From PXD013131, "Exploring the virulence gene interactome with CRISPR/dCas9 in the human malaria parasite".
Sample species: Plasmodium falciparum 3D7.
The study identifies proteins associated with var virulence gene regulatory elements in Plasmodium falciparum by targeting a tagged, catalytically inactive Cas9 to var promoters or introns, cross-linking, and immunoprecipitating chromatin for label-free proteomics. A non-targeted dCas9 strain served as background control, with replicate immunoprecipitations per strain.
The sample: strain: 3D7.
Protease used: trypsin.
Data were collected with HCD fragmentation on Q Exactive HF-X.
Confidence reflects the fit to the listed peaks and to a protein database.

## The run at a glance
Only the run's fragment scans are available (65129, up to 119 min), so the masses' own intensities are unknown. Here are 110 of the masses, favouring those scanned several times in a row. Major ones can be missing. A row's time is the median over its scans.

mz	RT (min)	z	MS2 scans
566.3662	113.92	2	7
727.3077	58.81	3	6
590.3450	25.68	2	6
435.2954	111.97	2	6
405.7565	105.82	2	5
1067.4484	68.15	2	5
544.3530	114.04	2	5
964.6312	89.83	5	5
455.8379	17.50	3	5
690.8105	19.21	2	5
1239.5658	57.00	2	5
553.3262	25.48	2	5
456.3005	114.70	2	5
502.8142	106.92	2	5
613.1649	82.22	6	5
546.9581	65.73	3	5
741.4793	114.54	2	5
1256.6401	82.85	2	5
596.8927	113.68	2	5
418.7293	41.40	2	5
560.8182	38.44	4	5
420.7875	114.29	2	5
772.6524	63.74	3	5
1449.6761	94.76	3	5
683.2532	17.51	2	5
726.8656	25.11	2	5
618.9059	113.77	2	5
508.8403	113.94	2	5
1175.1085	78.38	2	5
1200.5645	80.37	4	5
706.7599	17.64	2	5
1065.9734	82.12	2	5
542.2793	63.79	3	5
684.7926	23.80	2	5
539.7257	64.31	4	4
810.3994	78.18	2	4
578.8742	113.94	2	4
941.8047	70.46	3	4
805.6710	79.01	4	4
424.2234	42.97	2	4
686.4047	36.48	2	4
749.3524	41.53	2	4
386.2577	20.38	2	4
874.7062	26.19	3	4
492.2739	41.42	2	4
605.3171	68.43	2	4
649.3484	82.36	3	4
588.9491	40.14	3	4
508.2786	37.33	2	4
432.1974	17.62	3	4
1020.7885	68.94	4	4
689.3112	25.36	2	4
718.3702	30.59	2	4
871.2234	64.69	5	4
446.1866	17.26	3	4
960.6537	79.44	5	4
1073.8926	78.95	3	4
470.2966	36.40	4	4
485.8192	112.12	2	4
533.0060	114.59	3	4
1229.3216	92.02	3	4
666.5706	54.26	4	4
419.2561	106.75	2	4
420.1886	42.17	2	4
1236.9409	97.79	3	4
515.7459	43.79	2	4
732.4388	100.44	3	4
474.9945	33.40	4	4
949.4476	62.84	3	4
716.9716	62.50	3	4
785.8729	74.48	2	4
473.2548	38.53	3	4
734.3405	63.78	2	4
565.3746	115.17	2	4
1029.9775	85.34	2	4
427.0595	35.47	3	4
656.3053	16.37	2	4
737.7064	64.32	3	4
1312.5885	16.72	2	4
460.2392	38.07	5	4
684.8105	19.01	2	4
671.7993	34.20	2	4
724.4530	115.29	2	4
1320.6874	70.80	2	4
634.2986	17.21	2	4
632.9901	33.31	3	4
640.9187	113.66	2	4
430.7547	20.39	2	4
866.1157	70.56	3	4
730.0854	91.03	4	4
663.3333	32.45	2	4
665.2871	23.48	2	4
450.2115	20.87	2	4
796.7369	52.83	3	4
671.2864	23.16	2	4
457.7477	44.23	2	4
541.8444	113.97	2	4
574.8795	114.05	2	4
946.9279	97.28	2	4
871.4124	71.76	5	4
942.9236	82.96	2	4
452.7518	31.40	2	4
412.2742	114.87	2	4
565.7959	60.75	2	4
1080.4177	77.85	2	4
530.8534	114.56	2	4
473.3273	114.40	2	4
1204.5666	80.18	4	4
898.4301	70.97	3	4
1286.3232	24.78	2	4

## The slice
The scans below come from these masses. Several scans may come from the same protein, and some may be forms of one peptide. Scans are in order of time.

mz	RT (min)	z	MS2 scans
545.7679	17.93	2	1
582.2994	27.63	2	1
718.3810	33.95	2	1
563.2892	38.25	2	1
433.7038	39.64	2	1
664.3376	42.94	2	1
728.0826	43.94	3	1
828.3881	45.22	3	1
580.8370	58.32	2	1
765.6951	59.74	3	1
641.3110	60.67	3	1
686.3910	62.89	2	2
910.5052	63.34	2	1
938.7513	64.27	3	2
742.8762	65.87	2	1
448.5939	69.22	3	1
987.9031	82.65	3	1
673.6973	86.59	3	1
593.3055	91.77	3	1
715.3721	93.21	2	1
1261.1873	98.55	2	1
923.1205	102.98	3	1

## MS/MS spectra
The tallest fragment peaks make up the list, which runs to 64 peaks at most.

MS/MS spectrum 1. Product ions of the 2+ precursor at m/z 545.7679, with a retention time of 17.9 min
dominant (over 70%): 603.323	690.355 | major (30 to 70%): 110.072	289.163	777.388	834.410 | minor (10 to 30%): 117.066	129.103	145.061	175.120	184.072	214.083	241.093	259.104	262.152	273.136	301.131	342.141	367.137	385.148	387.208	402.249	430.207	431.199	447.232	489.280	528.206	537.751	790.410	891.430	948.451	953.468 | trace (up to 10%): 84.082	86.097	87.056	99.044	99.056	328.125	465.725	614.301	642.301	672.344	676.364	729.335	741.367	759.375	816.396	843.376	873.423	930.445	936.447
Peptide: HYNNISNTK
P(correct): 99%
From: Pv-fam-g protein (PF3D7_1455300, Q8IKS5)
Marked peaks: {"84.08": "Imm-K-17", "86.10": "Imm-L/I", "87.06": "Imm-N", "110.07": "Imm-H", "129.10": "y1-18", "273.14": "a2", "301.13": "b2", "642.30": "b5", "676.36": "y6", "729.34": "b6", "790.41": "y7", "843.38": "b7", "936.45": "y8-17", "953.47": "y8"}

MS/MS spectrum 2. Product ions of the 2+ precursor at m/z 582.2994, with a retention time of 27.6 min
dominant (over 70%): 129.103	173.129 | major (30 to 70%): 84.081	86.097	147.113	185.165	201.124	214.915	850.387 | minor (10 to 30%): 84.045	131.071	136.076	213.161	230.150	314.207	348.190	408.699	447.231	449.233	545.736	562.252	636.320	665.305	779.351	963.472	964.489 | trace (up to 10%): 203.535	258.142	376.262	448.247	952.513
Peptide: SILANSETGSGK
P(correct): 99%
From: ATP-dependent RNA helicase DRS1, putative (PF3D7_1251500, A0A144A382)
Marked peaks: {"84.05": "Imm-E-18", "84.08": "Imm-K-17", "86.10": "Imm-L/I", "129.10": "y1-18", "147.11": "y1", "173.13": "a2", "201.12": "b2", "314.21": "b3", "348.19": "y4", "449.23": "y5", "665.31": "y7", "779.35": "y8", "850.39": "y9", "963.47": "y10"}

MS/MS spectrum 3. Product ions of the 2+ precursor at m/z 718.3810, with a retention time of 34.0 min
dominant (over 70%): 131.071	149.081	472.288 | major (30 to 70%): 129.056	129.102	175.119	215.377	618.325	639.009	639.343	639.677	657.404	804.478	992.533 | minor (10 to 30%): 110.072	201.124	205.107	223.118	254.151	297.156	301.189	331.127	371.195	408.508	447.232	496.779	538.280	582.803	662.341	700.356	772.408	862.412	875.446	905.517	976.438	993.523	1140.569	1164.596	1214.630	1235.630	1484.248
Peptide: LSAGDSTFGKPTVR
P(correct): 99%
From: Pv-fam-g protein (PF3D7_1455300, Q8IKS5)
Marked peaks: {"175.12": "y1", "201.12": "b2", "254.15": "b3-18", "331.13": "int(SAGD)", "472.29": "y4", "496.78": "y9^2", "582.80": "y11^2", "618.33": "y12^2", "657.40": "y6", "804.48": "y7", "905.52": "y8", "1164.60": "y11", "1235.63": "y12"}

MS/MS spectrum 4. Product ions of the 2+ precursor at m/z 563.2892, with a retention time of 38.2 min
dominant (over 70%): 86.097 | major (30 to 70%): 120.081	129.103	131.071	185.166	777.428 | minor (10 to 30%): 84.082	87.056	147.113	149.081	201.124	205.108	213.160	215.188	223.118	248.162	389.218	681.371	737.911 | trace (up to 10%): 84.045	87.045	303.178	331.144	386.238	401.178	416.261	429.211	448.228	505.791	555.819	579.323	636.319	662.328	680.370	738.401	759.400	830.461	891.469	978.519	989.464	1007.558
Peptide: FSNPTYIQR
P(correct): 99%
From: ATP-dependent RNA helicase DRS1, putative (PF3D7_1251500, A0A144A382)
Marked peaks: {"84.05": "Imm-Q-17", "86.10": "Imm-L/I", "87.06": "Imm-N", "120.08": "Imm-F", "303.18": "y2", "331.14": "b3-18", "389.22": "y6^2", "416.26": "y3", "579.32": "y4", "680.37": "y5", "759.40": "y6-18", "777.43": "y6", "891.47": "y7", "978.52": "y8"}

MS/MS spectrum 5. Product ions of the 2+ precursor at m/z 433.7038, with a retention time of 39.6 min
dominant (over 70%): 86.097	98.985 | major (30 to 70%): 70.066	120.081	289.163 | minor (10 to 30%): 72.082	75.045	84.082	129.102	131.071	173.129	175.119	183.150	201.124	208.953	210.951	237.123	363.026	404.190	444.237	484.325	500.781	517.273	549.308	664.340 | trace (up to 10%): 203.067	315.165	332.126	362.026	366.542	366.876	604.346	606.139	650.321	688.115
Peptide: DSFLDNR
P(correct): 99%
From: Pv-fam-g protein (PF3D7_1455300, Q8IKS5)
Marked peaks: {"86.10": "Imm-L/I", "120.08": "Imm-F", "175.12": "y1", "203.07": "b2", "289.16": "y2", "332.13": "b3-18", "404.19": "y3", "517.27": "y4", "664.34": "y5"}

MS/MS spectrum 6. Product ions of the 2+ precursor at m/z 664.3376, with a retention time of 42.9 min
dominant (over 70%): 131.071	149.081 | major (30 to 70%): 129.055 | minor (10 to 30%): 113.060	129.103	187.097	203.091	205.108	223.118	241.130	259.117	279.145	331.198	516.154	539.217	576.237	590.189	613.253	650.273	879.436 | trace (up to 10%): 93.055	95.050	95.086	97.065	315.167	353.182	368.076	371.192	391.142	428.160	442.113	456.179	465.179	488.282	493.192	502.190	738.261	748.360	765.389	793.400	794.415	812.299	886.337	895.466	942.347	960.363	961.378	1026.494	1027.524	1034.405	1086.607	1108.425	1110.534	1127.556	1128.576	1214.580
Peptide: ISTFNNYNNLK
P(correct): 90%
From: ATP-dependent RNA helicase DRS1, putative (PF3D7_1251500, A0A144A382)
Marked peaks: {"129.10": "y1-18", "488.28": "y4", "748.36": "y6-17", "765.39": "y6", "879.44": "y7", "1026.49": "y8", "1110.53": "y9-17", "1127.56": "y9", "1214.58": "y10"}

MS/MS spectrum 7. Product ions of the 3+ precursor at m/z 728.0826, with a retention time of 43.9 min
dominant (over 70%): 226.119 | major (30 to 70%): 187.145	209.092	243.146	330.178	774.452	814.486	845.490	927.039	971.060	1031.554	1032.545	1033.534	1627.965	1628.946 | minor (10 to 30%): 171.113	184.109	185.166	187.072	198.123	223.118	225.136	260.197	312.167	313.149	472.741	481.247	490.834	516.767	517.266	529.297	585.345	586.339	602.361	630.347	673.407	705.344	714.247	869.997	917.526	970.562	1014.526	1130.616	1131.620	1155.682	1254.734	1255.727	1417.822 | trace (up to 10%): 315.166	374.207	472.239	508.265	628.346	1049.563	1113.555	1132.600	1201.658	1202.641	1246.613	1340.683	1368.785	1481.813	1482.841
Peptide: NKSPQPIYVNSTRPNIIIK
P(correct): 90%
From: Pv-fam-g protein (PF3D7_1455300, Q8IKS5)
Marked peaks: {"187.15": "y3^2", "225.14": "b2-18", "226.12": "b2-17", "243.15": "b2", "260.20": "y2", "312.17": "b3-18", "313.15": "b3-17", "330.18": "b3", "374.21": "b7-18^2", "814.49": "y14^2", "870.00": "y15-17^2", "927.04": "y16^2", "970.56": "y17^2", "971.06": "y17^2+i", "1155.68": "y10", "1254.73": "y11", "1255.73": "y11+i", "1417.82": "y12", "1627.97": "y14"}

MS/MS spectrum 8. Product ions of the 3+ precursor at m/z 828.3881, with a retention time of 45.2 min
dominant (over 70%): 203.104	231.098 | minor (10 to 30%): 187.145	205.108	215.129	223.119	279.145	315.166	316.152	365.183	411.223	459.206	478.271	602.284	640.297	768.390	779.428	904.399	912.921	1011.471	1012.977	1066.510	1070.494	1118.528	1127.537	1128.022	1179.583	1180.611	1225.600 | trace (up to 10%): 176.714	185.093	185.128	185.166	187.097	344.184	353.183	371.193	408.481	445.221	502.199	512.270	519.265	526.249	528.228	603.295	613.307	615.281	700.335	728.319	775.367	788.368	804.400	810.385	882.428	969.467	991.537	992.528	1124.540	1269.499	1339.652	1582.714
Peptide: TELDSLNQNENTIENKNDYTK
P(correct): 99%
From: RanBD1 domain-containing protein (PF3D7_0404300, Q8I1Y6)
Marked peaks: {"203.10": "a2", "231.10": "b2", "315.17": "int(SLN)", "316.15": "int(LDS)", "344.18": "b3", "411.22": "y3", "459.21": "b4", "526.25": "y4", "528.23": "b5-18", "613.31": "y10^2", "640.30": "y5", "768.39": "y6", "882.43": "y7", "904.40": "y15-17^2", "912.92": "y15^2", "969.47": "y16^2", "1011.47": "y8", "1012.98": "y17^2", "1070.49": "y18^2", "1118.53": "y19-17^2", "1124.54": "y9", "1225.60": "y10", "1339.65": "y11", "1582.71": "y13"}

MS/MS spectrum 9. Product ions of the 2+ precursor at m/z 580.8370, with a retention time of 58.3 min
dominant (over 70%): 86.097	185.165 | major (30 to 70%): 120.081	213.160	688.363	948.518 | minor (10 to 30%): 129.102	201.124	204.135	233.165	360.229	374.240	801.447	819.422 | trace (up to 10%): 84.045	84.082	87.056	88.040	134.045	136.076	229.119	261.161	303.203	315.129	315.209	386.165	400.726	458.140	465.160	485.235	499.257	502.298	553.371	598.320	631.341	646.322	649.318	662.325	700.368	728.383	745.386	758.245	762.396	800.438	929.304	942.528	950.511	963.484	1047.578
Peptide: LVFLGEQAVGK
P(correct): 99%
From: Ras-related protein Rab-6 (PF3D7_1144900, Q8IHR8)
Marked peaks: {"84.05": "Imm-E-18", "84.08": "Imm-K-17", "86.10": "Imm-L/I", "120.08": "Imm-F", "129.10": "y1-18", "185.17": "a2", "204.14": "y2", "213.16": "b2", "233.17": "int(FL-28)", "261.16": "int(FL)", "303.20": "y3", "315.13": "int(GEQ)", "360.23": "b3", "374.24": "y4", "386.17": "int(GEQA)", "502.30": "y5", "631.34": "y6", "688.36": "y7", "801.45": "y8", "948.52": "y9", "1047.58": "y10"}

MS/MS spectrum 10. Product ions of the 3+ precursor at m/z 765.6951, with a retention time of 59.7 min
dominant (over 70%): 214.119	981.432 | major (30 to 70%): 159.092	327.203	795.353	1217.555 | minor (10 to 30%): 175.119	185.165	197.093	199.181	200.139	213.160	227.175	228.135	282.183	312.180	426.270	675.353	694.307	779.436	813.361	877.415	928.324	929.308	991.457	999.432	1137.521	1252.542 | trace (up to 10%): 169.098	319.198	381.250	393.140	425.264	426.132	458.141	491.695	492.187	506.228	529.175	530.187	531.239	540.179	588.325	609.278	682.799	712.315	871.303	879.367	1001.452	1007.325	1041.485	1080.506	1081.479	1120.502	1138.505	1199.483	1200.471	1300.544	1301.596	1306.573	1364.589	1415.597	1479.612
Peptide: VNIVINYDM(ox)PENSDSYLHR
P(correct): 99%
From: RNA helicase (PF3D7_0209800, Q9TY94)
Marked peaks: {"175.12": "y1", "197.09": "b2-17", "214.12": "b2", "312.18": "y2", "327.20": "b3", "393.14": "int(NYD)", "425.26": "y3", "426.13": "int(YDM(ox))", "426.27": "b4", "506.23": "int(INYD)", "540.18": "int(NYDM(ox))", "588.33": "y4", "609.28": "y10^2", "675.35": "y5", "682.80": "y11^2", "877.42": "y7", "991.46": "y8", "1041.49": "y17^2", "1120.50": "y9", "1217.56": "y10", "1364.59": "y11", "1479.61": "y12"}

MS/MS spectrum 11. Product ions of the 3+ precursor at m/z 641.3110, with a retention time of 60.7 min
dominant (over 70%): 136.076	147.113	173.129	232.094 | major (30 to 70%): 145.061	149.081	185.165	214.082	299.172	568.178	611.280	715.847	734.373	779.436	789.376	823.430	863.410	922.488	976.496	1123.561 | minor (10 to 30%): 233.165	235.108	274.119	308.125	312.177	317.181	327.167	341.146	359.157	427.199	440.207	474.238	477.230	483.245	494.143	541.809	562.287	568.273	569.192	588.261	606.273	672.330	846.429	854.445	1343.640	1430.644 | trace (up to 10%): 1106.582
Peptide: SGSIFSGYFLEKENTDK
P(correct): 99%
From: Acyl-CoA synthetase (PF3D7_0731600, Q8I6Z1)
Marked peaks: {"136.08": "Imm-Y", "145.06": "b2", "147.11": "y1", "214.08": "b3-18", "232.09": "b3", "235.11": "int(FS)", "308.13": "int(SGY)", "327.17": "b4-18", "474.24": "b5-18", "477.23": "y4", "562.29": "y9^2", "588.26": "y5-18", "606.27": "y5", "672.33": "y11^2", "715.85": "y12^2", "734.37": "y6", "789.38": "y13^2", "863.41": "y7", "976.50": "y8", "1123.56": "y9", "1343.64": "y11"}

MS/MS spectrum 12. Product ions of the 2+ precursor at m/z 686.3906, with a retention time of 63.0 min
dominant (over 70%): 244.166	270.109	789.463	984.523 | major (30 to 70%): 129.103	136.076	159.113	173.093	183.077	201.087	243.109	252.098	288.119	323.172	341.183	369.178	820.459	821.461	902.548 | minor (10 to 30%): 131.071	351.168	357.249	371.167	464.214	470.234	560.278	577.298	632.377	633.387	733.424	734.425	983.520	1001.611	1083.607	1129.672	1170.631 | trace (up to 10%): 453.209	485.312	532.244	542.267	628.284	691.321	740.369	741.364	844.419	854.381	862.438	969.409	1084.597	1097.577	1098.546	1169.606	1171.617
Peptide: NQQVLPQLYIR
P(correct): 99%
From: Pv-fam-g protein (PF3D7_1455300, Q8IKS5)
Marked peaks: {"136.08": "Imm-Y", "243.11": "b2", "371.17": "b3", "453.21": "b4-17", "470.23": "b4", "789.46": "y6", "902.55": "y7", "1001.61": "y8", "1129.67": "y9"}
Probable second peptide in the scan: EASVYSTFQLPK, 2+, precursor 685.35. Ions: b2 201.09, y2 244.17, b3 288.12, y3 357.25, y4 485.31, y5 632.38, y6 733.42, y7 820.46, y8 983.52

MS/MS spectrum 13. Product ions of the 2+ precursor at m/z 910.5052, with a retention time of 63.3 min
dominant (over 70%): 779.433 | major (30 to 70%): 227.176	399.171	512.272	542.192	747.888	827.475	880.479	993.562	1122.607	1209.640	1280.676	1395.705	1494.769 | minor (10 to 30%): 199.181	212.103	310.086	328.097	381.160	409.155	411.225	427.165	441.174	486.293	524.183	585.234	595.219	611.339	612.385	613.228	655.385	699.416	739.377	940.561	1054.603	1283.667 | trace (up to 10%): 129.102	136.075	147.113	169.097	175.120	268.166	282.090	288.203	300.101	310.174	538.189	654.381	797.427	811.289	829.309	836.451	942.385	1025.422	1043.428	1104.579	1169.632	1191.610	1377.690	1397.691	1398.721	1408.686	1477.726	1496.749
Peptide: ILVPNNDNIQSPNIIR
P(correct): 99%
From: Pv-fam-g protein (PF3D7_1455300, Q8IKS5)
Marked peaks: {"175.12": "y1", "199.18": "a2", "227.18": "b2", "288.20": "y2", "441.17": "int(PNND)", "612.39": "y5", "699.42": "y6", "739.38": "y13-17^2", "747.89": "y13^2", "797.43": "y14^2", "827.48": "y7", "940.56": "y8", "1054.60": "y9", "1104.58": "b10-17", "1169.63": "y10", "1191.61": "b11-17", "1283.67": "y11", "1494.77": "y13"}

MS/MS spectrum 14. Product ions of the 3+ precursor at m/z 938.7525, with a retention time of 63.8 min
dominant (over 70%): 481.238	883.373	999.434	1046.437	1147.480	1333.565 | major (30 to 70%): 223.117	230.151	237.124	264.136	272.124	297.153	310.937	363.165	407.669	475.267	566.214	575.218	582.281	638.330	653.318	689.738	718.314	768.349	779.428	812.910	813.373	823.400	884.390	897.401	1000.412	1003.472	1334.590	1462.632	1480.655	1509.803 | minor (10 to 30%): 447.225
Peptide: no reliable match

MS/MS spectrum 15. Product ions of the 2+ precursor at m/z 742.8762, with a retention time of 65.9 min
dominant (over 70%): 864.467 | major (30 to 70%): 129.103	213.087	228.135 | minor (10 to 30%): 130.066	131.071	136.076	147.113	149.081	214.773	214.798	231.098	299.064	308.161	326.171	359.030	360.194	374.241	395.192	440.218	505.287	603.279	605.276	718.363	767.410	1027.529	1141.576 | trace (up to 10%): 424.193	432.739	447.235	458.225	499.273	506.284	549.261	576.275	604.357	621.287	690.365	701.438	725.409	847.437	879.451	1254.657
Peptide: ETINYPYVMNIK
P(correct): 99%
From: Pv-fam-g protein (PF3D7_1455300, Q8IKS5)
Marked peaks: {"129.10": "y1-18", "136.08": "Imm-Y", "147.11": "y1", "213.09": "b2-18", "228.14": "int(IN)", "231.10": "b2", "326.17": "b3-18", "360.19": "int(PYV)", "374.24": "y3", "432.74": "y7^2", "440.22": "b4-18", "458.23": "b4", "505.29": "y4", "603.28": "b5-18", "604.36": "y5", "605.28": "int(PYVMN)", "621.29": "b5", "718.36": "int(PYVMNI)", "767.41": "y6", "847.44": "y7-17", "864.47": "y7", "1027.53": "y8", "1141.58": "y9", "1254.66": "y10"}

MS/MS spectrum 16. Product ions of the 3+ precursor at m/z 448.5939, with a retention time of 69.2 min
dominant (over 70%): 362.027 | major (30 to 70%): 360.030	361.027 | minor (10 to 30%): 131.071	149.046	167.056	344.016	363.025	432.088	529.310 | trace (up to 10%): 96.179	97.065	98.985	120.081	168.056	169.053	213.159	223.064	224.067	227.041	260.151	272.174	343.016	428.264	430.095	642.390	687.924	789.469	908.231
Peptide: VIVDGAFITGVPR
P(correct): 90%
From: 60S ribosomal protein L14, putative (PF3D7_1431700, Q8ILE8)
Marked peaks: {"120.08": "Imm-F", "213.16": "b2", "272.17": "y2", "428.26": "y4", "529.31": "y5", "642.39": "y6", "789.47": "y7"}

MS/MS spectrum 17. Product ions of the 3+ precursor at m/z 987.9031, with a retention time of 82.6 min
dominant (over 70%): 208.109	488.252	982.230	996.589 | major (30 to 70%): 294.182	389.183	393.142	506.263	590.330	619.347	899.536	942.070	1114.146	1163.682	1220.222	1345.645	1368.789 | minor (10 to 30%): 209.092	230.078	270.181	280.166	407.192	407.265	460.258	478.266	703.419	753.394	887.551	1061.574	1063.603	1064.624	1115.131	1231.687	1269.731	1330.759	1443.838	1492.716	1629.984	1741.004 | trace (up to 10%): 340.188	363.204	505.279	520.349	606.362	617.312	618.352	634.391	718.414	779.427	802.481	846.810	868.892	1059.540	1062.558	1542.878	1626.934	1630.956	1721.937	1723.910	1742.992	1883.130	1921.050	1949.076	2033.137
Peptide: QPPTVIVTNEPRPPLVINPPPANIIFK
P(correct): 99%
From: Pv-fam-g protein (PF3D7_1455300, Q8IKS5)
Marked peaks: {"208.11": "b2-18", "209.09": "b2-17", "294.18": "y2", "363.20": "int(PPPA)", "407.19": "b4-17", "407.27": "y3", "505.28": "b5-18", "506.26": "b5-17", "520.35": "y4", "590.33": "int(PPPANI)", "606.36": "int(PPANII)", "618.35": "b6-18", "619.35": "b6-17", "634.39": "y5", "718.41": "b7-17", "802.48": "y7", "899.54": "y8", "942.07": "y17^2", "982.23": "prec-17^3", "996.59": "y9", "1061.57": "b10-18", "1062.56": "b10-17", "1063.60": "y19^2", "1114.15": "y20^2", "1163.68": "y21^2", "1220.22": "y22^2", "1269.73": "y23^2", "1368.79": "y25^2", "1629.98": "y15", "1721.94": "b16-17", "1883.13": "y17", "1949.08": "b18-17"}

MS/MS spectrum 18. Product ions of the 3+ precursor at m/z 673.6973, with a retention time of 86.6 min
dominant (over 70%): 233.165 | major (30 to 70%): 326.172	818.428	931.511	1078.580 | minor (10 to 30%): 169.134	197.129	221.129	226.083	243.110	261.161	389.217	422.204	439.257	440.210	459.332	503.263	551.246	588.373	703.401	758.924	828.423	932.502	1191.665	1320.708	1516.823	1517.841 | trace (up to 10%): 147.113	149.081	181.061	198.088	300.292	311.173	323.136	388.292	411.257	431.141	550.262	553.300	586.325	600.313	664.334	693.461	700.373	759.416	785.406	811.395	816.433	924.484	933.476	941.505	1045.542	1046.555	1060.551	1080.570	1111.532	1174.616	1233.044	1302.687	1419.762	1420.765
Peptide: FLQNPVEIFIDDEAKLK
P(correct): 99%
From: RNA helicase (PF3D7_0209800, Q9TY94)
Marked peaks: {"147.11": "y1", "169.13": "int(PV-28)", "197.13": "int(PV)", "233.17": "a2", "243.11": "int(QN)", "261.16": "b2", "311.17": "int(NPV)", "326.17": "int(PVE)", "388.29": "y3", "389.22": "b3", "431.14": "int(DDEA)", "439.26": "int(PVEI)", "459.33": "y4", "503.26": "b4", "586.33": "int(PVEIF)", "588.37": "y5", "600.31": "b5", "703.40": "y6", "758.92": "y13^2", "811.40": "b7-17", "818.43": "y7", "828.42": "b7", "924.48": "b8-17", "931.51": "y8", "941.51": "b8", "1078.58": "y9", "1191.67": "y10", "1302.69": "y11-18", "1320.71": "y11", "1419.76": "y12", "1420.77": "y12+i", "1516.82": "y13"}

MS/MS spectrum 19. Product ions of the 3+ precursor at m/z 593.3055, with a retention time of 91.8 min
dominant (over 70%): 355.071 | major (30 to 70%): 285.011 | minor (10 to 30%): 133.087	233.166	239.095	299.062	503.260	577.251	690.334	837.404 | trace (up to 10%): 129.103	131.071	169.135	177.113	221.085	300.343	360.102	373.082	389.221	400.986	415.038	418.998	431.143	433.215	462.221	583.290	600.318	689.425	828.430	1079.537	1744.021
Compared with scan 18, this peptide measures about 241.18 Da lighter. The peaks in common include scan 18's b3, b4, b5 and b7. Shifted by that mass: that scan's y6 to 462.22 (y4 here), y7 to 577.25 (y5 here), y8 to 690.33 (y6 here), y9 to 837.40 (y7 here), y11 to 1079.54 (y9 here).
Peptide: FLQNPVEIFIDDEAK
P(correct): 99%
From: RNA helicase (PF3D7_0209800, Q9TY94)
Marked peaks: {"129.10": "y1-18", "233.17": "a2", "389.22": "b3", "431.14": "int(DDEA)", "462.22": "y4", "503.26": "b4", "577.25": "y5", "583.29": "b5-17", "600.32": "b5", "690.33": "y6", "828.43": "b7", "837.40": "y7", "1079.54": "y9"}

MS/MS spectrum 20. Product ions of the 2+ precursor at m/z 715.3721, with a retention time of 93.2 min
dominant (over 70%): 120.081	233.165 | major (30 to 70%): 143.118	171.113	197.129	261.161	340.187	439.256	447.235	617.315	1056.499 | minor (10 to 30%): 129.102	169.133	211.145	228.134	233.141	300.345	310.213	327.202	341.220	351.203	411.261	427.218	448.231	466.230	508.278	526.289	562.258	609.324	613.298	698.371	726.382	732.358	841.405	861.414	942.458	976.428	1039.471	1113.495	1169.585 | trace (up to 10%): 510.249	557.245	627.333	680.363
Peptide: LFLNTDIFDGFK
P(correct): 99%
From: RanBD1 domain-containing protein (PF3D7_0404300, Q8I1Y6)
Marked peaks: {"120.08": "Imm-F", "129.10": "y1-18", "233.17": "a2", "261.16": "b2", "351.20": "y3", "466.23": "y4", "613.30": "y5", "726.38": "y6", "841.41": "y7", "942.46": "y8", "1039.47": "y9-17", "1056.50": "y9", "1169.59": "y10"}

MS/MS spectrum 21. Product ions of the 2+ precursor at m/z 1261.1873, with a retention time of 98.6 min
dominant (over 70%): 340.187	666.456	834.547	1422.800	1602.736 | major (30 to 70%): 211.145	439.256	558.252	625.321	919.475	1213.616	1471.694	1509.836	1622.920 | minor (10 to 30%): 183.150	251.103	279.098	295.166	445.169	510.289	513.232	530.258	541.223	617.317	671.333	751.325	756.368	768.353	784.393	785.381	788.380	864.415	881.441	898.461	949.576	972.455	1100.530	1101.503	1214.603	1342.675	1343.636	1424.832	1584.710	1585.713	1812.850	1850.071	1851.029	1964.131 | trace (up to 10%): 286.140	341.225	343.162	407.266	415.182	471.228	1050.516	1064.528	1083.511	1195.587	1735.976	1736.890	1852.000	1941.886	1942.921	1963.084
Peptide: TNDNLINILSPNYVDPAPPIVLK selected as M+1
P(correct): 90%
From: Pv-fam-g protein (PF3D7_1455300, Q8IKS5)
Marked peaks: {"183.15": "int(PI-28)", "211.15": "int(PI)", "343.16": "int(DNL)", "407.27": "int(PPIV)", "445.17": "b4", "530.26": "a5", "541.22": "b5-17", "558.25": "b5", "666.46": "y6", "671.33": "b6", "768.35": "b7-17", "785.38": "b7", "834.55": "y8", "881.44": "b8-17", "898.46": "b8", "949.58": "y9", "1422.80": "y13", "1509.84": "y14", "1622.92": "y15"}

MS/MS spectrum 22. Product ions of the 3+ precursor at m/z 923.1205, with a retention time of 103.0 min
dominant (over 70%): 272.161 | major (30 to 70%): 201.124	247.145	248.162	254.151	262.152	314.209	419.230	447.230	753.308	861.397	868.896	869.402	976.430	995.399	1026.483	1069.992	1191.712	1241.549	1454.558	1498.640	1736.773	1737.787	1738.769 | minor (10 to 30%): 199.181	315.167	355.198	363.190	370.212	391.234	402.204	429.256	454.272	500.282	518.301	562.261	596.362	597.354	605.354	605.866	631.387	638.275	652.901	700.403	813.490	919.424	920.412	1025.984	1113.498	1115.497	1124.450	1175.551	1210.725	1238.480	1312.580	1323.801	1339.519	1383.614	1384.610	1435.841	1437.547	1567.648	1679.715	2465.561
Peptide: TAVFVLSILQQLDTNENQDM(ox)QDTK
P(correct): 99%
From: RNA helicase (PF3D7_0209800, Q9TY94)
Marked peaks: {"248.16": "y2", "254.15": "b3-18", "272.16": "b3", "314.21": "int(LSI)", "363.19": "y3", "391.23": "a4", "419.23": "b4", "500.28": "b5-18", "518.30": "b5", "631.39": "b6", "638.28": "y5", "700.40": "b7-18", "753.31": "y6", "813.49": "b8-18", "995.40": "y8", "1124.45": "y9", "1238.48": "y10", "1339.52": "y11", "1437.55": "y12-17", "1454.56": "y12", "1567.65": "y13"}

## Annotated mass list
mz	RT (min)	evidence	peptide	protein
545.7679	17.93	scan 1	HYNNISNTK	Pv-fam-g protein (Q8IKS5)
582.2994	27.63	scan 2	SILANSETGSGK	ATP-dependent RNA helicase DRS1, putative (A0A144A382)
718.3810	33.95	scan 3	LSAGDSTFGKPTVR	Pv-fam-g protein (Q8IKS5)
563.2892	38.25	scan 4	FSNPTYIQR	ATP-dependent RNA helicase DRS1, putative (A0A144A382)
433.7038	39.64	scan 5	DSFLDNR	Pv-fam-g protein (Q8IKS5)
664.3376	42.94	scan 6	ISTFNNYNNLK	ATP-dependent RNA helicase DRS1, putative (A0A144A382)
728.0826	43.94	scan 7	NKSPQPIYVNSTRPNIIIK	Pv-fam-g protein (Q8IKS5)
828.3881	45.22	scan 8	TELDSLNQNENTIENKNDYTK	RanBD1 domain-containing protein (Q8I1Y6)
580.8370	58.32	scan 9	LVFLGEQAVGK	Ras-related protein Rab-6 (Q8IHR8)
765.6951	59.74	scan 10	VNIVINYDM(ox)PENSDSYLHR	RNA helicase (Q9TY94)
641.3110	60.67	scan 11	SGSIFSGYFLEKENTDK	Acyl-CoA synthetase (Q8I6Z1)
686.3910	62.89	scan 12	NQQVLPQLYIR	Pv-fam-g protein (Q8IKS5)
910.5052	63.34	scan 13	ILVPNNDNIQSPNIIR	Pv-fam-g protein (Q8IKS5)
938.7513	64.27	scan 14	unlabelled	-
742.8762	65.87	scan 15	ETINYPYVMNIK	Pv-fam-g protein (Q8IKS5)
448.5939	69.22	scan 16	VIVDGAFITGVPR	60S ribosomal protein L14, putative (Q8ILE8)
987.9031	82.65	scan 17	QPPTVIVTNEPRPPLVINPPPANIIFK	Pv-fam-g protein (Q8IKS5)
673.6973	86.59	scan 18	FLQNPVEIFIDDEAKLK	RNA helicase (Q9TY94)
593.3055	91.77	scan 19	FLQNPVEIFIDDEAK	RNA helicase (Q9TY94)
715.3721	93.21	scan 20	LFLNTDIFDGFK	RanBD1 domain-containing protein (Q8I1Y6)
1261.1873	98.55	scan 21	TNDNLINILSPNYVDPAPPIVLK selected as M+1	Pv-fam-g protein (Q8IKS5)
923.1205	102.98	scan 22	TAVFVLSILQQLDTNENQDM(ox)QDTK	RNA helicase (Q9TY94)

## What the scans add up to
- Scans 1, 3, 5, 7, 12, 13, 15, 17 and 21: 9 peptides of Pv-fam-g protein (PF3D7_1455300, Q8IKS5). These scans cover residues 13-26, 168-247, 278-289, 291-297 and 509-533 of its 610 residues.
- Scans 2, 4 and 6: 3 peptides of ATP-dependent RNA helicase DRS1, putative (PF3D7_1251500, A0A144A382). These scans cover residues 107-115, 126-137 and 634-644 of its 705 residues.
- Scans 8 and 20: 2 peptides of RanBD1 domain-containing protein (PF3D7_0404300, Q8I1Y6). These scans cover residues 35-55 and 569-580 of its 631 residues.
- Scans 10, 18, 19 and 22: 4 peptides of RNA helicase (PF3D7_0209800, Q9TY94). These scans cover residues 106-129, 273-289 and 387-405 of its 457 residues.